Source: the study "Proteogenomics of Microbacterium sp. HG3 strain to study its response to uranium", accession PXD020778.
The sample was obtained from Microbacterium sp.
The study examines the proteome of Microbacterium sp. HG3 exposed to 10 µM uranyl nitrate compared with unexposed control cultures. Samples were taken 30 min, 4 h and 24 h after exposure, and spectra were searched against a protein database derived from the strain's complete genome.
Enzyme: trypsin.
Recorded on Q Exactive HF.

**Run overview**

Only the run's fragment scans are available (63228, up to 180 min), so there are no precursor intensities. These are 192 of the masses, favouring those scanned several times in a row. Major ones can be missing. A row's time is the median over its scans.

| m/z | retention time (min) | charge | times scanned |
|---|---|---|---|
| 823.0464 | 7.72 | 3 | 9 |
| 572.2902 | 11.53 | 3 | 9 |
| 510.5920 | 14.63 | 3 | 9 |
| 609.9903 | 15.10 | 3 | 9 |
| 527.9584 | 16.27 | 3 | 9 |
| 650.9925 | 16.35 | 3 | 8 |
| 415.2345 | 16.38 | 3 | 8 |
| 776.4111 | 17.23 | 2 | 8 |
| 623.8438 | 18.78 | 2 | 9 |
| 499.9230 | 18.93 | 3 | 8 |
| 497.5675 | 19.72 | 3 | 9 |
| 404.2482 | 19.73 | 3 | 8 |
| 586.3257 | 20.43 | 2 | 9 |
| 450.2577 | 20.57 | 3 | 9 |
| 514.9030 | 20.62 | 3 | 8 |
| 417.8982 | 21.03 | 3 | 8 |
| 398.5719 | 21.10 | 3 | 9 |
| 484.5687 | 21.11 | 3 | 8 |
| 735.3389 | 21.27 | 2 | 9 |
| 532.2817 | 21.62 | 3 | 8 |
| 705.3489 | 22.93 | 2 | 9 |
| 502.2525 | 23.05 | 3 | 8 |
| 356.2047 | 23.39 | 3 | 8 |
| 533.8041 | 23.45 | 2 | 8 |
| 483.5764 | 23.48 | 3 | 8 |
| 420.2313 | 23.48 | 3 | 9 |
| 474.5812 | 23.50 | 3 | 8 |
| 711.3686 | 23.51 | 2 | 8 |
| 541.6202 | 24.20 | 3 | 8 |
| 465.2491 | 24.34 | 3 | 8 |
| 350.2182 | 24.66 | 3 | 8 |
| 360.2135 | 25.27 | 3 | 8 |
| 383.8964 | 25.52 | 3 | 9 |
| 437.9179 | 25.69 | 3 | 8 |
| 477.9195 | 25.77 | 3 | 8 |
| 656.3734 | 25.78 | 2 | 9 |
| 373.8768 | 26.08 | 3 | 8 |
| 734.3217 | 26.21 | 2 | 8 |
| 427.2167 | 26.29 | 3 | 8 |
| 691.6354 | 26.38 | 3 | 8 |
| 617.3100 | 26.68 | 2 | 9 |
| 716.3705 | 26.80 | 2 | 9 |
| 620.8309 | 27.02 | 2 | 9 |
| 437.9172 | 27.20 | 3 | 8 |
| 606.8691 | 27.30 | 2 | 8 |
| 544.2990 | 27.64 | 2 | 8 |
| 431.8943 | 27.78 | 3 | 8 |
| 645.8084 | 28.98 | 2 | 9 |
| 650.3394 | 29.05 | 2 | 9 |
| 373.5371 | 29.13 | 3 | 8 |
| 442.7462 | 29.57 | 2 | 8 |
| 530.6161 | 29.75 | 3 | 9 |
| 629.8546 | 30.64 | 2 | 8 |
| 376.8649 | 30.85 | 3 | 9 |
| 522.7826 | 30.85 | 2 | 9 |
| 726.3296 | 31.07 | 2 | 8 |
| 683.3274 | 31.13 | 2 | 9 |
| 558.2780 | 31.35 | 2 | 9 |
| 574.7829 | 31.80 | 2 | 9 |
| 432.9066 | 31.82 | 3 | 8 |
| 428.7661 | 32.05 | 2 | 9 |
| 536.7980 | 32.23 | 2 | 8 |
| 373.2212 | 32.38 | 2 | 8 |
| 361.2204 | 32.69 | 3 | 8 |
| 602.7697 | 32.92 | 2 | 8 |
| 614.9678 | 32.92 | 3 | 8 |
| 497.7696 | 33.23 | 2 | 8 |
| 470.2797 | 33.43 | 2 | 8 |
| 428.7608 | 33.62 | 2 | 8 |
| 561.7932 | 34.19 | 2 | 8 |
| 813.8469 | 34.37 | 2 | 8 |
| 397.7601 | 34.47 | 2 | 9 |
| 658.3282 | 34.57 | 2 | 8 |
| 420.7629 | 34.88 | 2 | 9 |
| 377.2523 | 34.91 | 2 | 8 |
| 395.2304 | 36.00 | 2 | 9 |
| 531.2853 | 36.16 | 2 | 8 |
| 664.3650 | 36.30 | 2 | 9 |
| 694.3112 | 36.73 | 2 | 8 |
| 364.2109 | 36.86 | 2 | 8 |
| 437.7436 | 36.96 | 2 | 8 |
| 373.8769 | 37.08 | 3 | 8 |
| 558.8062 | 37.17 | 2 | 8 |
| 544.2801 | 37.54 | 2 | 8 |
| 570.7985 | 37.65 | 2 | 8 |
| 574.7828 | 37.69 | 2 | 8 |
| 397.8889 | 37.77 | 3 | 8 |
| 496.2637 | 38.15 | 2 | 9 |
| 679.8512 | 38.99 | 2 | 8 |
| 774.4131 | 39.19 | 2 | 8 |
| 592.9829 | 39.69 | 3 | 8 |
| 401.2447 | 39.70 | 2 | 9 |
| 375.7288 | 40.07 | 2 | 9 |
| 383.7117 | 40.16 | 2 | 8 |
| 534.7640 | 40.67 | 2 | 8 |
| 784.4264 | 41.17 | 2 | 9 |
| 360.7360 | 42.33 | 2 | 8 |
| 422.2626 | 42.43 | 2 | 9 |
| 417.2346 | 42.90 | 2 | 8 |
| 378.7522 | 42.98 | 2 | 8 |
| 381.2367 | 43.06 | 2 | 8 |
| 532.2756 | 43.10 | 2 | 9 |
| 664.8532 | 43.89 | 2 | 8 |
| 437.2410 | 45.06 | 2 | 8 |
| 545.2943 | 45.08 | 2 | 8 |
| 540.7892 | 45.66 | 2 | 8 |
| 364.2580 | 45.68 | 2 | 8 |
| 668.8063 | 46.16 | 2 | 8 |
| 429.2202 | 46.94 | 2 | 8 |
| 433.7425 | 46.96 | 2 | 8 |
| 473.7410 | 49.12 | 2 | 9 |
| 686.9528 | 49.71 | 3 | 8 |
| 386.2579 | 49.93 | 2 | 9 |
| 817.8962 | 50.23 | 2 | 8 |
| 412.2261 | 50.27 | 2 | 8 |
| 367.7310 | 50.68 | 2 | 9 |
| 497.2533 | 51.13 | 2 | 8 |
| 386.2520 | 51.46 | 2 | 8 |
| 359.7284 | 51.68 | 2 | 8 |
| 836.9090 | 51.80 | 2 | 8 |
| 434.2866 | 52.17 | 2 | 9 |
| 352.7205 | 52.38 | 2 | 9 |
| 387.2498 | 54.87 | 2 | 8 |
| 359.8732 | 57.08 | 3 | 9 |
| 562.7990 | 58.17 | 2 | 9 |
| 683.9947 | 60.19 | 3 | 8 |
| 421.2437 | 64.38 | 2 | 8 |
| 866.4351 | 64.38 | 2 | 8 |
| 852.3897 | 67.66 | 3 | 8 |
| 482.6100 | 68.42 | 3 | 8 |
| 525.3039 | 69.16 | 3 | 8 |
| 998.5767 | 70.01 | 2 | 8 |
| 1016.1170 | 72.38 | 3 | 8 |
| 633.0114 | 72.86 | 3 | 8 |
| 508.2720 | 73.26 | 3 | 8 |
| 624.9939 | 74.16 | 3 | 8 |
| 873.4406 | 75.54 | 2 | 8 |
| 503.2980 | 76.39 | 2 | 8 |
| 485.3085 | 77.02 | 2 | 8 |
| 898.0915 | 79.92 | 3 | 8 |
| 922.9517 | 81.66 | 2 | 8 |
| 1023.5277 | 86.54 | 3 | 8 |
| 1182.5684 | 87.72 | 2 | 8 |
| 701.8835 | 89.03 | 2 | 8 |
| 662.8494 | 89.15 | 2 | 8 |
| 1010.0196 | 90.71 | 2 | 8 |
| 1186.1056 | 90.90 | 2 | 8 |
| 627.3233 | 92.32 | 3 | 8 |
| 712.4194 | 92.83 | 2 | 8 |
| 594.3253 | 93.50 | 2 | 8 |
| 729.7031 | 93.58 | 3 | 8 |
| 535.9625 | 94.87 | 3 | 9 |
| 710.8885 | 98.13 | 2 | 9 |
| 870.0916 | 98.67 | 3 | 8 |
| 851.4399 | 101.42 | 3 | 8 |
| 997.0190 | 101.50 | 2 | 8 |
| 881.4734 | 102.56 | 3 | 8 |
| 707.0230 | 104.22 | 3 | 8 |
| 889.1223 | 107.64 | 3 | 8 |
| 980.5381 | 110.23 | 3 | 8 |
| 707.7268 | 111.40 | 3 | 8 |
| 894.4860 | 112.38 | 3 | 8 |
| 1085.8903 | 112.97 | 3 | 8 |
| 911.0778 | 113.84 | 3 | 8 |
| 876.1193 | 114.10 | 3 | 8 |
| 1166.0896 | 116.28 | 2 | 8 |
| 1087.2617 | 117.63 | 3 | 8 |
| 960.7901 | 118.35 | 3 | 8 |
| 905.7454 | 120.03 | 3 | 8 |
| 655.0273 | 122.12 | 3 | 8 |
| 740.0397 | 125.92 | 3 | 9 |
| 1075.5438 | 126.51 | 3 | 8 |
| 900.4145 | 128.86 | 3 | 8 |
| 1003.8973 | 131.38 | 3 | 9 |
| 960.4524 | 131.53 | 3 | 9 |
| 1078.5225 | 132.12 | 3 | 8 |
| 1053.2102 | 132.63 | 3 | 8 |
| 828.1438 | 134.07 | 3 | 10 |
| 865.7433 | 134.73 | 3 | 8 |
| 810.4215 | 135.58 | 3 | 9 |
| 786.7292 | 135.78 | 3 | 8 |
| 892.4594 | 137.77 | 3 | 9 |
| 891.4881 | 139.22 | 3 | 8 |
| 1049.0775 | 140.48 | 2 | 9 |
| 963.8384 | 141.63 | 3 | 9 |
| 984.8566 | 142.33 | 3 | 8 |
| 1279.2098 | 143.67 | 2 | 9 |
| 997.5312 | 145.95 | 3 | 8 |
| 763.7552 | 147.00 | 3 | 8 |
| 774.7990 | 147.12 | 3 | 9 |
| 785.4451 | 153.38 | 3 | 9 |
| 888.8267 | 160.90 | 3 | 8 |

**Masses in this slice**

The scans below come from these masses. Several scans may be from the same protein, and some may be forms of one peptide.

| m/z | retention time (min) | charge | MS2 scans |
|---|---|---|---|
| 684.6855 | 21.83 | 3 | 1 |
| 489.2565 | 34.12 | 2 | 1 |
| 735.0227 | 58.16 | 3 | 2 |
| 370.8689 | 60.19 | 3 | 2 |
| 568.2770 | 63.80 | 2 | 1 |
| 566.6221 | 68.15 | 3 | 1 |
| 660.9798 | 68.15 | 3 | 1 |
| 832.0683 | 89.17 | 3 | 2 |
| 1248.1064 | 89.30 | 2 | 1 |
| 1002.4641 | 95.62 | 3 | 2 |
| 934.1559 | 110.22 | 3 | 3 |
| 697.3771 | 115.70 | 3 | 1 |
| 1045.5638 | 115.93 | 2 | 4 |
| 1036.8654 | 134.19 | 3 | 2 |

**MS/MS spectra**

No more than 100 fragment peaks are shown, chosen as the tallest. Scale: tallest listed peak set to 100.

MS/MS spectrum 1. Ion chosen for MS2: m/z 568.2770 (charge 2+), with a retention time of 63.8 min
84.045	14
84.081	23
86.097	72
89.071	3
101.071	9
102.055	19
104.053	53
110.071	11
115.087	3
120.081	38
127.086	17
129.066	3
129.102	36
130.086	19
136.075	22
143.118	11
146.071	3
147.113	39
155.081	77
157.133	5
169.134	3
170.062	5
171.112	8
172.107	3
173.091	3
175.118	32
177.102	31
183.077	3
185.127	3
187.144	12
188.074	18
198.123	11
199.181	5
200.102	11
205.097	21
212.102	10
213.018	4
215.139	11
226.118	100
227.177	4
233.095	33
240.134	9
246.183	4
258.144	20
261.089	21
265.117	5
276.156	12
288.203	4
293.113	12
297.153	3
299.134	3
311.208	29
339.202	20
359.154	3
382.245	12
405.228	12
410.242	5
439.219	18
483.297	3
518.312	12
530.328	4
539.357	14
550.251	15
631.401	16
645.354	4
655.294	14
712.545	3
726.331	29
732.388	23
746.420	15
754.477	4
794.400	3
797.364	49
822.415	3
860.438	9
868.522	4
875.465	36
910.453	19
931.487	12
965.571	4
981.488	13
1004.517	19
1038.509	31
Matched peaks: [(84.05, "imm E-H2O"), (86.10, "imm L/I"), (102.06, "imm E"), (104.05, "imm M"), (175.12, "y1"), (233.10, "a2"), (261.09, "b2"), (405.23, "y3"), (518.31, "y4"), (631.40, "y5"), (746.42, "y6"), (875.47, "y7"), (1004.52, "y8")]
Ranked matches:
- MEEDLLMVR (0.99)

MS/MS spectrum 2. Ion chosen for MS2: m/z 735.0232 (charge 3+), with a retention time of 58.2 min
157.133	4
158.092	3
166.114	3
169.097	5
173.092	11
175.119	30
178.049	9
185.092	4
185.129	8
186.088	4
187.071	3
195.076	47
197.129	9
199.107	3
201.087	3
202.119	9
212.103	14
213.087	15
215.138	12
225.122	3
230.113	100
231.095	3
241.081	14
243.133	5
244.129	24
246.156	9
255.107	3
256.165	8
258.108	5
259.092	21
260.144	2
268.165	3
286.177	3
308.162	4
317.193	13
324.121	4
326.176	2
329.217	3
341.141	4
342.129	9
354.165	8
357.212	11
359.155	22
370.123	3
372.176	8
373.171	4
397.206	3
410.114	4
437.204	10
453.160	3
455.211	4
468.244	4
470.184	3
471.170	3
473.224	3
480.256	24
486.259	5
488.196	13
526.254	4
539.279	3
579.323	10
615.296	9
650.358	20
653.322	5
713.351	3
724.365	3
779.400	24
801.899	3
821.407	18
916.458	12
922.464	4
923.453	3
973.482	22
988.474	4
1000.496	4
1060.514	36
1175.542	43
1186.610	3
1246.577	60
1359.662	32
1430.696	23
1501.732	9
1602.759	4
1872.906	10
Matched peaks: [(157.13, "AL-CO internal"), (158.09, "y1-NH3"), (173.09, "TA internal"), (175.12, "y1"), (185.13, "AL internal"), (187.07, "AD internal"), (197.13, "LT-H2O internal"), (201.09, "EA internal"), (202.12, "a2"), (212.10, "b2-H2O"), (213.09, "b2-NH3"), (215.14, "LT internal"), (225.12, "EL-H2O internal"), (230.11, "b2"), (231.10, "EE-CO internal"), (241.08, "EE-H2O internal"), (243.13, "EL internal"), (244.13, "TAA internal"), (246.16, "y2"), (256.17, "AAL internal"), (258.11, "QE internal"), (259.09, "EE internal"), (268.17, "LTA-H2O internal"), (286.18, "LTA internal"), (317.19, "y3"), (341.14, "b3-H2O"), (342.13, "b3-NH3"), (354.17, "EEL-H2O internal"), (357.21, "LTAA internal"), (359.16, "b3"), (372.18, "EEL internal"), (470.18, "b4-H2O"), (471.17, "b4-NH3"), (473.22, "EELT internal"), (480.26, "y4"), (488.20, "b4"), (579.32, "y5"), (650.36, "y6"), (779.40, "y7"), (801.90, "y16^2"), (916.46, "y8"), (973.48, "y9"), (1060.51, "y10"), (1175.54, "y11"), (1246.58, "y12"), (1359.66, "y13"), (1430.70, "y14"), (1501.73, "y15")]
Ranked matches:
- TQEELTAALADSGHEAVYAAR (0.99)
Probably co-isolated: MKELEELDYETPANSGFTK (3+, m/z 734.68): b2 260.14, y5 539.28, y6 653.32, y7 724.37, y8 821.41, y9 922.46

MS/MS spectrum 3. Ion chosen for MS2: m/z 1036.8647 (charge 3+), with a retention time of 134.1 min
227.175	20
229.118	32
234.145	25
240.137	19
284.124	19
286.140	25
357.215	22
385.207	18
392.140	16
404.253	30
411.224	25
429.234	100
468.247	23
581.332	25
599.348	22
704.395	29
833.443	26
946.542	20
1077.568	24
Matched peaks: [(227.18, "II internal"), (229.12, "ID internal"), (234.15, "y2"), (284.12, "PAD internal"), (286.14, "DIG internal"), (404.25, "y4"), (411.22, "b4-H2O"), (429.23, "b4"), (581.33, "b6-H2O"), (599.35, "b6"), (704.40, "y7"), (833.44, "y8"), (946.54, "y9"), (1077.57, "y10")]
Ranked matches:
- SIIDIGVPADSDLEQVEHIMLETAQGLSK (0.90)

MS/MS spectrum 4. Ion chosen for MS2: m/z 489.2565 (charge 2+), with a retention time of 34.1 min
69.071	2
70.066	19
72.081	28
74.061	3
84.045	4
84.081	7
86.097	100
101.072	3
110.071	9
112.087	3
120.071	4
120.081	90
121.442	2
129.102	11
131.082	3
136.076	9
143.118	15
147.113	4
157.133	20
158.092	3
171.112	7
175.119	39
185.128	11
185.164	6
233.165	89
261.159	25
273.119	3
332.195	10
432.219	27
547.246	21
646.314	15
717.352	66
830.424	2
Matched peaks: [(72.08, "imm V"), (86.10, "imm L/I"), (112.09, "imm R-NH3"), (120.08, "imm F"), (143.12, "AV-CO internal"), (157.13, "IA-CO internal"), (158.09, "y1-NH3"), (171.11, "AV internal"), (175.12, "y1"), (185.13, "IA internal"), (233.17, "a2"), (261.16, "b2"), (273.12, "y2-NH3"), (332.20, "b3"), (432.22, "y4"), (547.25, "y5"), (646.31, "y6"), (717.35, "y7")]
Ranked matches:
- FIAVDAADR (0.99)

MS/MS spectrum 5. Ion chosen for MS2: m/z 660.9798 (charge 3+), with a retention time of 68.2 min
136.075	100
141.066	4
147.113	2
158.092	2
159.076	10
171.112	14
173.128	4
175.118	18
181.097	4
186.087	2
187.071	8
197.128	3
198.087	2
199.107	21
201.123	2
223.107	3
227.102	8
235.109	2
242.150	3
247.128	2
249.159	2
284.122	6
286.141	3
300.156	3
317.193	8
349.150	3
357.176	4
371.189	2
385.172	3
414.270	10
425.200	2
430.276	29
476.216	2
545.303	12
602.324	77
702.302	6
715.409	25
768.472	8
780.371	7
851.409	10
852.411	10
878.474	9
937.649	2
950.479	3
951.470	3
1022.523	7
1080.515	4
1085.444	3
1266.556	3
Matched peaks: [(136.08, "imm Y"), (158.09, "y1-NH3"), (159.08, "a2"), (171.11, "IG internal"), (175.12, "y1"), (181.10, "PT-H2O internal"), (187.07, "b2"), (199.11, "PT internal"), (227.10, "EP internal"), (235.11, "YA internal"), (284.12, "b3"), (286.14, "IGD internal"), (300.16, "DLA internal"), (317.19, "y3"), (349.15, "GGYA internal"), (357.18, "a4"), (371.19, "DLAA internal"), (385.17, "b4"), (425.20, "EPTP internal"), (430.28, "y4"), (545.30, "y5"), (602.32, "y6"), (715.41, "y7"), (878.47, "y8"), (1022.52, "y10"), (1085.44, "b12-H2O")]
Ranked matches:
- GEPTPEGGYAGSYIGDLAAR (0.99)

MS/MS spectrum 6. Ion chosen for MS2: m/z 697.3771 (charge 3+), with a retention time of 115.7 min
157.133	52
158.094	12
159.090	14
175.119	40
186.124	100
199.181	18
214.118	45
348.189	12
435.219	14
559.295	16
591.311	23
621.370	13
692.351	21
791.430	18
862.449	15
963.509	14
Matched peaks: [(186.12, "a2"), (214.12, "b2"), (348.19, "y4"), (435.22, "y5"), (591.31, "y7"), (692.35, "y8"), (791.43, "y9"), (862.45, "y10"), (963.51, "y11")]
Ranked matches:
- NVTADFPLGVLTAVTGVSGSGK (0.90)

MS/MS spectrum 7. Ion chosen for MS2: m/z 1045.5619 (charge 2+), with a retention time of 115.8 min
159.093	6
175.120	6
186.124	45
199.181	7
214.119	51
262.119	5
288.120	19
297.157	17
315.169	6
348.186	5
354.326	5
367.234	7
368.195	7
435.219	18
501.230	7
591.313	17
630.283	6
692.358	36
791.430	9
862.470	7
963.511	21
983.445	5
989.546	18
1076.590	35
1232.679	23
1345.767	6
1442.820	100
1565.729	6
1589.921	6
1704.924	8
Same neutral mass as scan 6, at another charge and at about the same time. Recurring here: that scan's b2, y4, y5, y7, y8, y9 and y11.
Matched peaks: [(186.12, "a2"), (214.12, "b2"), (288.12, "TAD internal"), (297.16, "b3-H2O"), (315.17, "b3"), (348.19, "y4"), (367.23, "PLGV internal"), (368.20, "b4-H2O"), (435.22, "y5"), (501.23, "b5"), (591.31, "y7"), (630.28, "b6-H2O"), (692.36, "y8"), (791.43, "y9"), (862.47, "y10"), (963.51, "y11"), (1076.59, "y12"), (1232.68, "y14"), (1345.77, "y15"), (1442.82, "y16"), (1589.92, "y17"), (1704.92, "y18")]
Ranked matches:
- NVTADFPLGVLTAVTGVSGSGK (0.99)

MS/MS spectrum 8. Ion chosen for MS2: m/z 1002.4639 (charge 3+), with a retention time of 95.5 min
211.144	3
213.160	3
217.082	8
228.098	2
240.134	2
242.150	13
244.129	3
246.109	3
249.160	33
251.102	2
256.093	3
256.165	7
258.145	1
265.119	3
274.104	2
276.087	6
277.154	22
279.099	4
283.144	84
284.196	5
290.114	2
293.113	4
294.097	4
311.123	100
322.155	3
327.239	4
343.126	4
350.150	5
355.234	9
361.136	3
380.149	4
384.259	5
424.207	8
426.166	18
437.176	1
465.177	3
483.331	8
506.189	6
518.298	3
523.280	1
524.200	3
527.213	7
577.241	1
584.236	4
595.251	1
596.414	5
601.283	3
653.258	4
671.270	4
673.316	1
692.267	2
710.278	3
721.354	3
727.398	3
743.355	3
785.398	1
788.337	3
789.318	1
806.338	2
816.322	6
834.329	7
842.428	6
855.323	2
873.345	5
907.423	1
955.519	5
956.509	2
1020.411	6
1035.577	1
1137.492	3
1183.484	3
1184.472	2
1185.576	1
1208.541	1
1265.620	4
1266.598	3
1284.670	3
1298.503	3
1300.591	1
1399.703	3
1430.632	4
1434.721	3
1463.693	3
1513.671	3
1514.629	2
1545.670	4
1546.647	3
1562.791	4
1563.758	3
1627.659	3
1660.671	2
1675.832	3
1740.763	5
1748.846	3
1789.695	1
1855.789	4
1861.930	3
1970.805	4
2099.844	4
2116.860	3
Matched peaks: [(213.16, "VL internal"), (217.08, "DT internal"), (228.10, "TGS-H2O internal"), (240.13, "EK-H2O internal"), (242.15, "AAV internal"), (244.13, "DK internal"), (246.11, "TGS internal"), (249.16, "LY-CO internal"), (251.10, "SY internal"), (256.09, "DTG-H2O internal"), (256.17, "IAA internal"), (258.15, "EK internal"), (274.10, "DTG internal"), (277.15, "LY internal"), (279.10, "YD internal"), (283.14, "a2"), (284.20, "AVL internal"), (293.11, "y2-H2O"), (311.12, "y2"), (322.16, "YW-CO internal"), (350.15, "YW internal"), (355.23, "IAAV internal"), (361.14, "DTGS internal"), (380.15, "YDT internal"), (384.26, "KIAA internal"), (424.21, "y3"), (426.17, "b3"), (465.18, "WYD internal"), (518.30, "y9^2"), (523.28, "y4"), (527.21, "b4"), (584.24, "b5"), (653.26, "b6-H2O"), (671.27, "b6"), (806.34, "a7"), (816.32, "b7-H2O"), (834.33, "b7"), (1020.41, "b8"), (1035.58, "y9"), (1183.48, "b9"), (1265.62, "y11"), (1298.50, "b10"), (1627.66, "b13"), (1740.76, "b14"), (1855.79, "b15"), (1970.81, "b16"), (2099.84, "b17")]
Ranked matches:
- FYDTGSYWYDKSNIDDEKIAAVLYE (0.99)

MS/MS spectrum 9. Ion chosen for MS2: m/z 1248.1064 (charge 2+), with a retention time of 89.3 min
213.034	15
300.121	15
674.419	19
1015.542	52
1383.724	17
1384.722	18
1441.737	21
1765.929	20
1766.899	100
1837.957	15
Matched peaks: [(300.12, "PSD internal"), (674.42, "y6"), (1015.54, "y9"), (1383.72, "y13"), (1384.72, "y13 isotope"), (1765.93, "y17")]
Ranked matches:
- TDAPSDAAPDLGPGVDPEDLATTLR via the M+1 peak (0.60)

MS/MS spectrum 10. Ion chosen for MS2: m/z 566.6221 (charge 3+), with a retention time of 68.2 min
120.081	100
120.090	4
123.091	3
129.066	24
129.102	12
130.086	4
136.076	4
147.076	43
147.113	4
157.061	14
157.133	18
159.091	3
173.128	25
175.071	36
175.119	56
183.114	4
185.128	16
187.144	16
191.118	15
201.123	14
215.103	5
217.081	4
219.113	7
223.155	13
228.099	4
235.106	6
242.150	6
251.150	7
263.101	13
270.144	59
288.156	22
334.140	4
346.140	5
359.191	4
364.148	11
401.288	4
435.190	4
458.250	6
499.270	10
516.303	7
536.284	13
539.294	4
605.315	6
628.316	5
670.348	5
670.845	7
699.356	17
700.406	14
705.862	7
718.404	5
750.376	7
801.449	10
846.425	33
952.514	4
Matched peaks: [(120.08, "imm F"), (147.08, "a2"), (157.06, "b2-H2O"), (157.13, "LA-CO internal"), (173.13, "SL-CO internal"), (175.07, "b2"), (175.12, "y1"), (183.11, "SL-H2O internal"), (185.13, "LA internal"), (191.12, "AF-CO internal"), (201.12, "SL internal"), (217.08, "DT internal"), (219.11, "AF internal"), (235.11, "FD-CO internal"), (263.10, "FD internal"), (270.14, "b3-H2O"), (288.16, "b3"), (334.14, "AFD internal"), (346.14, "FDT-H2O internal"), (359.19, "b4"), (364.15, "FDT internal"), (435.19, "AFDT internal"), (499.27, "y4-NH3"), (516.30, "y4"), (539.29, "y9^2"), (628.32, "y5-NH3"), (670.35, "y11^2"), (670.85, "y11^2 isotope"), (699.36, "y6-NH3"), (705.86, "y12^2"), (846.43, "y7-NH3")]
Ranked matches:
- SSLAFDTIFAEGQRR (0.90)
Probably co-isolated: HIEGVVDFTGNQLLR (3+, m/z 566.64): b2 251.15, y3 401.29, b5 536.28, y6 700.41, b7 750.38

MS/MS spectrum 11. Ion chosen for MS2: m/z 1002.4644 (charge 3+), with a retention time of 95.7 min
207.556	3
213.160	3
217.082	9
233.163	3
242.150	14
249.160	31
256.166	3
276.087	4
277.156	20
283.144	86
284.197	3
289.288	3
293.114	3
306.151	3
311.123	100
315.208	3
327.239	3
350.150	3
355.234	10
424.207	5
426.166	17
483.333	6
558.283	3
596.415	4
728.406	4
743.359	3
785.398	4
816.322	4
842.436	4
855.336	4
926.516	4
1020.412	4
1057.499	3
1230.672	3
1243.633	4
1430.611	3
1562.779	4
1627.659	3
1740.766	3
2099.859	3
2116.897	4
The same precursor as scan 8 and at about the same time. Shared peaks include that scan's b3, b8, b13, b14, b17, y2 and y3.
Matched peaks: [(213.16, "VL internal"), (217.08, "DT internal"), (242.15, "AAV internal"), (249.16, "LY-CO internal"), (256.17, "IAA internal"), (277.16, "LY internal"), (283.14, "a2"), (284.20, "AVL internal"), (293.11, "y2-H2O"), (311.12, "y2"), (350.15, "YW internal"), (355.23, "IAAV internal"), (424.21, "y3"), (426.17, "b3"), (816.32, "b7-H2O"), (1020.41, "b8"), (1562.78, "y14-NH3"), (1627.66, "b13"), (1740.77, "b14"), (2099.86, "b17")]
Ranked matches:
- FYDTGSYWYDKSNIDDEKIAAVLYE (0.90)

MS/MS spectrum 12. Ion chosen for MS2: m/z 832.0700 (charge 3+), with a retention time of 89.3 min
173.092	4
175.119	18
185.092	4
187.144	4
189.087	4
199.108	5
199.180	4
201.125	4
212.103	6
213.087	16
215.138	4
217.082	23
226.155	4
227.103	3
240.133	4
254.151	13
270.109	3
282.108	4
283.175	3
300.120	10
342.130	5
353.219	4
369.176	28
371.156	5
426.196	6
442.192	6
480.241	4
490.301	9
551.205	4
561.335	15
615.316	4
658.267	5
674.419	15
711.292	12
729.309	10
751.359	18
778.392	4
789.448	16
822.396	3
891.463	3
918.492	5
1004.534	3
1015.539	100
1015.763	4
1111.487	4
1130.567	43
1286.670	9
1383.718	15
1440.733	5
Matched peaks: [(173.09, "AT internal"), (175.12, "y1"), (185.09, "PS internal"), (187.14, "TL-CO internal"), (189.09, "a2"), (199.11, "PE-CO internal"), (212.10, "GPG internal"), (213.09, "PD internal"), (215.14, "TL internal"), (217.08, "b2"), (227.10, "PE internal"), (240.13, "AAP internal"), (254.15, "PGV internal"), (270.11, "b3-H2O"), (282.11, "PSD-H2O internal"), (300.12, "PSD internal"), (342.13, "DPE internal"), (369.18, "PGVD internal"), (371.16, "DAPS internal"), (442.19, "PSDAA internal"), (490.30, "y4"), (561.34, "y5"), (615.32, "y11^2"), (658.27, "b7"), (674.42, "y6"), (711.29, "b8-H2O"), (729.31, "b8"), (789.45, "y7"), (918.49, "y8"), (1015.54, "y9"), (1111.49, "b12"), (1130.57, "y10"), (1286.67, "y12"), (1383.72, "y13"), (1440.73, "y14")]
Ranked matches:
- TDAPSDAAPDLGPGVDPEDLATTLR (0.99)

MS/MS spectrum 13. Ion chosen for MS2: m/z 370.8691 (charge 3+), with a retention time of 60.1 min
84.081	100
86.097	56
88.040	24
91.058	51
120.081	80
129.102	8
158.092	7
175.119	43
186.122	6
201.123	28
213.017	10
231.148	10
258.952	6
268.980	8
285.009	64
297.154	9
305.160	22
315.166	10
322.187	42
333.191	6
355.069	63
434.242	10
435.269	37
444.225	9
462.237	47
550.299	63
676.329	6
Matched peaks: [(84.08, "imm K-NH3"), (86.10, "imm L/I"), (88.04, "imm D"), (120.08, "imm F"), (158.09, "y1-NH3"), (175.12, "y1"), (186.12, "b2"), (297.15, "b3-H2O"), (305.16, "y2-NH3"), (315.17, "b3"), (322.19, "y2"), (434.24, "a4"), (435.27, "y3"), (444.23, "b4-H2O"), (462.24, "b4"), (550.30, "y4"), (676.33, "b6")]
Ranked matches:
- KGEFVDLFR (0.99)

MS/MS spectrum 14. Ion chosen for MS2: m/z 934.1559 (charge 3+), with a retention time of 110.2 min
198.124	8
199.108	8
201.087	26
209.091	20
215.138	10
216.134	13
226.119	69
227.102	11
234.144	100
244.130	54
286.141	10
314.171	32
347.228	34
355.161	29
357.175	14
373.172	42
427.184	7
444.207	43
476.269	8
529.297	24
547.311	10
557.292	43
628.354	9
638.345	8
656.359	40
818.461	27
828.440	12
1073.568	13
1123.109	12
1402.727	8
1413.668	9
Matched peaks: [(201.09, "EA internal"), (215.14, "TL internal"), (216.13, "a2"), (226.12, "b2-H2O"), (227.10, "b2-NH3"), (234.14, "y2"), (244.13, "b2"), (286.14, "AVD internal"), (314.17, "EAL internal"), (347.23, "y3"), (355.16, "b3-H2O"), (357.18, "DGAL internal"), (373.17, "b3"), (427.18, "b4-NH3"), (444.21, "b4"), (476.27, "y4"), (529.30, "y5-H2O"), (547.31, "y5"), (557.29, "b5"), (628.35, "y12-H2O^2"), (638.35, "b6-H2O"), (656.36, "b6"), (818.46, "y8"), (828.44, "b8")]
Ranked matches:
- DKEALVTAVDGALDELRADGTLAEISK (0.90)

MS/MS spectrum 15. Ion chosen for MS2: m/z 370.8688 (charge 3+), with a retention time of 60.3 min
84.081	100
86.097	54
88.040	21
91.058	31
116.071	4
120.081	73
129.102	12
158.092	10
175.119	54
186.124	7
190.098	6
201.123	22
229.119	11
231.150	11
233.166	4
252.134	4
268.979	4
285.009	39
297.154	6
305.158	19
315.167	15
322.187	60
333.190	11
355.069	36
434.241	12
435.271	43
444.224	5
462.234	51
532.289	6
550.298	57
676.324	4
The same precursor as scan 13 and at about the same time. The peaks in common include scan 13's b2, b3, b4, b6, y1, y2, y3 and y4.
Matched peaks: [(84.08, "imm K-NH3"), (86.10, "imm L/I"), (88.04, "imm D"), (120.08, "imm F"), (158.09, "y1-NH3"), (175.12, "y1"), (186.12, "b2"), (201.12, "DL-CO internal"), (229.12, "DL internal"), (297.15, "b3-H2O"), (305.16, "y2-NH3"), (315.17, "b3"), (322.19, "y2"), (434.24, "a4"), (435.27, "y3"), (444.22, "b4-H2O"), (462.23, "b4"), (532.29, "y4-H2O"), (550.30, "y4"), (676.32, "b6")]
Ranked matches:
- KGEFVDLFR (0.99)

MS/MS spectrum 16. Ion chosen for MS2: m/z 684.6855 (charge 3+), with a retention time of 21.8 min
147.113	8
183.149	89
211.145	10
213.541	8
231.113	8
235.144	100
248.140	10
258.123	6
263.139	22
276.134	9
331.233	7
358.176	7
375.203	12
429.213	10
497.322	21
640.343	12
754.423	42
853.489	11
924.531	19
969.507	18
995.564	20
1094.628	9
Matched peaks: [(147.11, "y1"), (235.14, "a2"), (263.14, "b2"), (331.23, "y3"), (640.34, "y6"), (969.51, "y9")]
Ranked matches:
- YVPISEEHKTLDGHDLAK (0.90)
Probably co-isolated: QFVAAVGAEPRPK (2+, m/z 685.38): b2 276.13, b3 375.20, y4 497.32, y7 754.42, y8 853.49, y9 924.53, y10 995.56, y11 1094.63

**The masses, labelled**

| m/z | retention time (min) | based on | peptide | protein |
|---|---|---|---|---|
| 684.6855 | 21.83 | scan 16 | YVPISEEHKTLDGHDLAK | - |
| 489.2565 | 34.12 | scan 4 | FIAVDAADR | - |
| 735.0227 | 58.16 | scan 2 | TQEELTAALADSGHEAVYAAR | - |
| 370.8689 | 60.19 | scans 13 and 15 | KGEFVDLFR | uvrA |
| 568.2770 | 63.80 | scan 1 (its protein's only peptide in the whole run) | MEEDLLMVR | Sugar-binding transcriptional regulator (A0ACD4B9P1) (rests on one peptide) |
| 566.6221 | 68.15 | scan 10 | SSLAFDTIFAEGQRR | uvrA |
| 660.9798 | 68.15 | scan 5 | GEPTPEGGYAGSYIGDLAAR | - |
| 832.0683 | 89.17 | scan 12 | TDAPSDAAPDLGPGVDPEDLATTLR | - |
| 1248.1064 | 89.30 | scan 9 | TDAPSDAAPDLGPGVDPEDLATTLR via the M+1 peak (uncertain) | - |
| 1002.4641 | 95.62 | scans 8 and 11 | FYDTGSYWYDKSNIDDEKIAAVLYE | - |
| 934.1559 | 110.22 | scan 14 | DKEALVTAVDGALDELRADGTLAEISK | - |
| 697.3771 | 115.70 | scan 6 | NVTADFPLGVLTAVTGVSGSGK | uvrA |
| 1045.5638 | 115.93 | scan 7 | NVTADFPLGVLTAVTGVSGSGK | uvrA |
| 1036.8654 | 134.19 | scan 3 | SIIDIGVPADSDLEQVEHIMLETAQGLSK | - |

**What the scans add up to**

- Scans 6, 7, 10, 13 and 15: 3 peptides of UvrABC system protein A (uvrA, A0AAJ5VDV8, Microbacterium maritypicum). These scans cover residues 46-60, 167-175 and 638-659 of its 962 residues.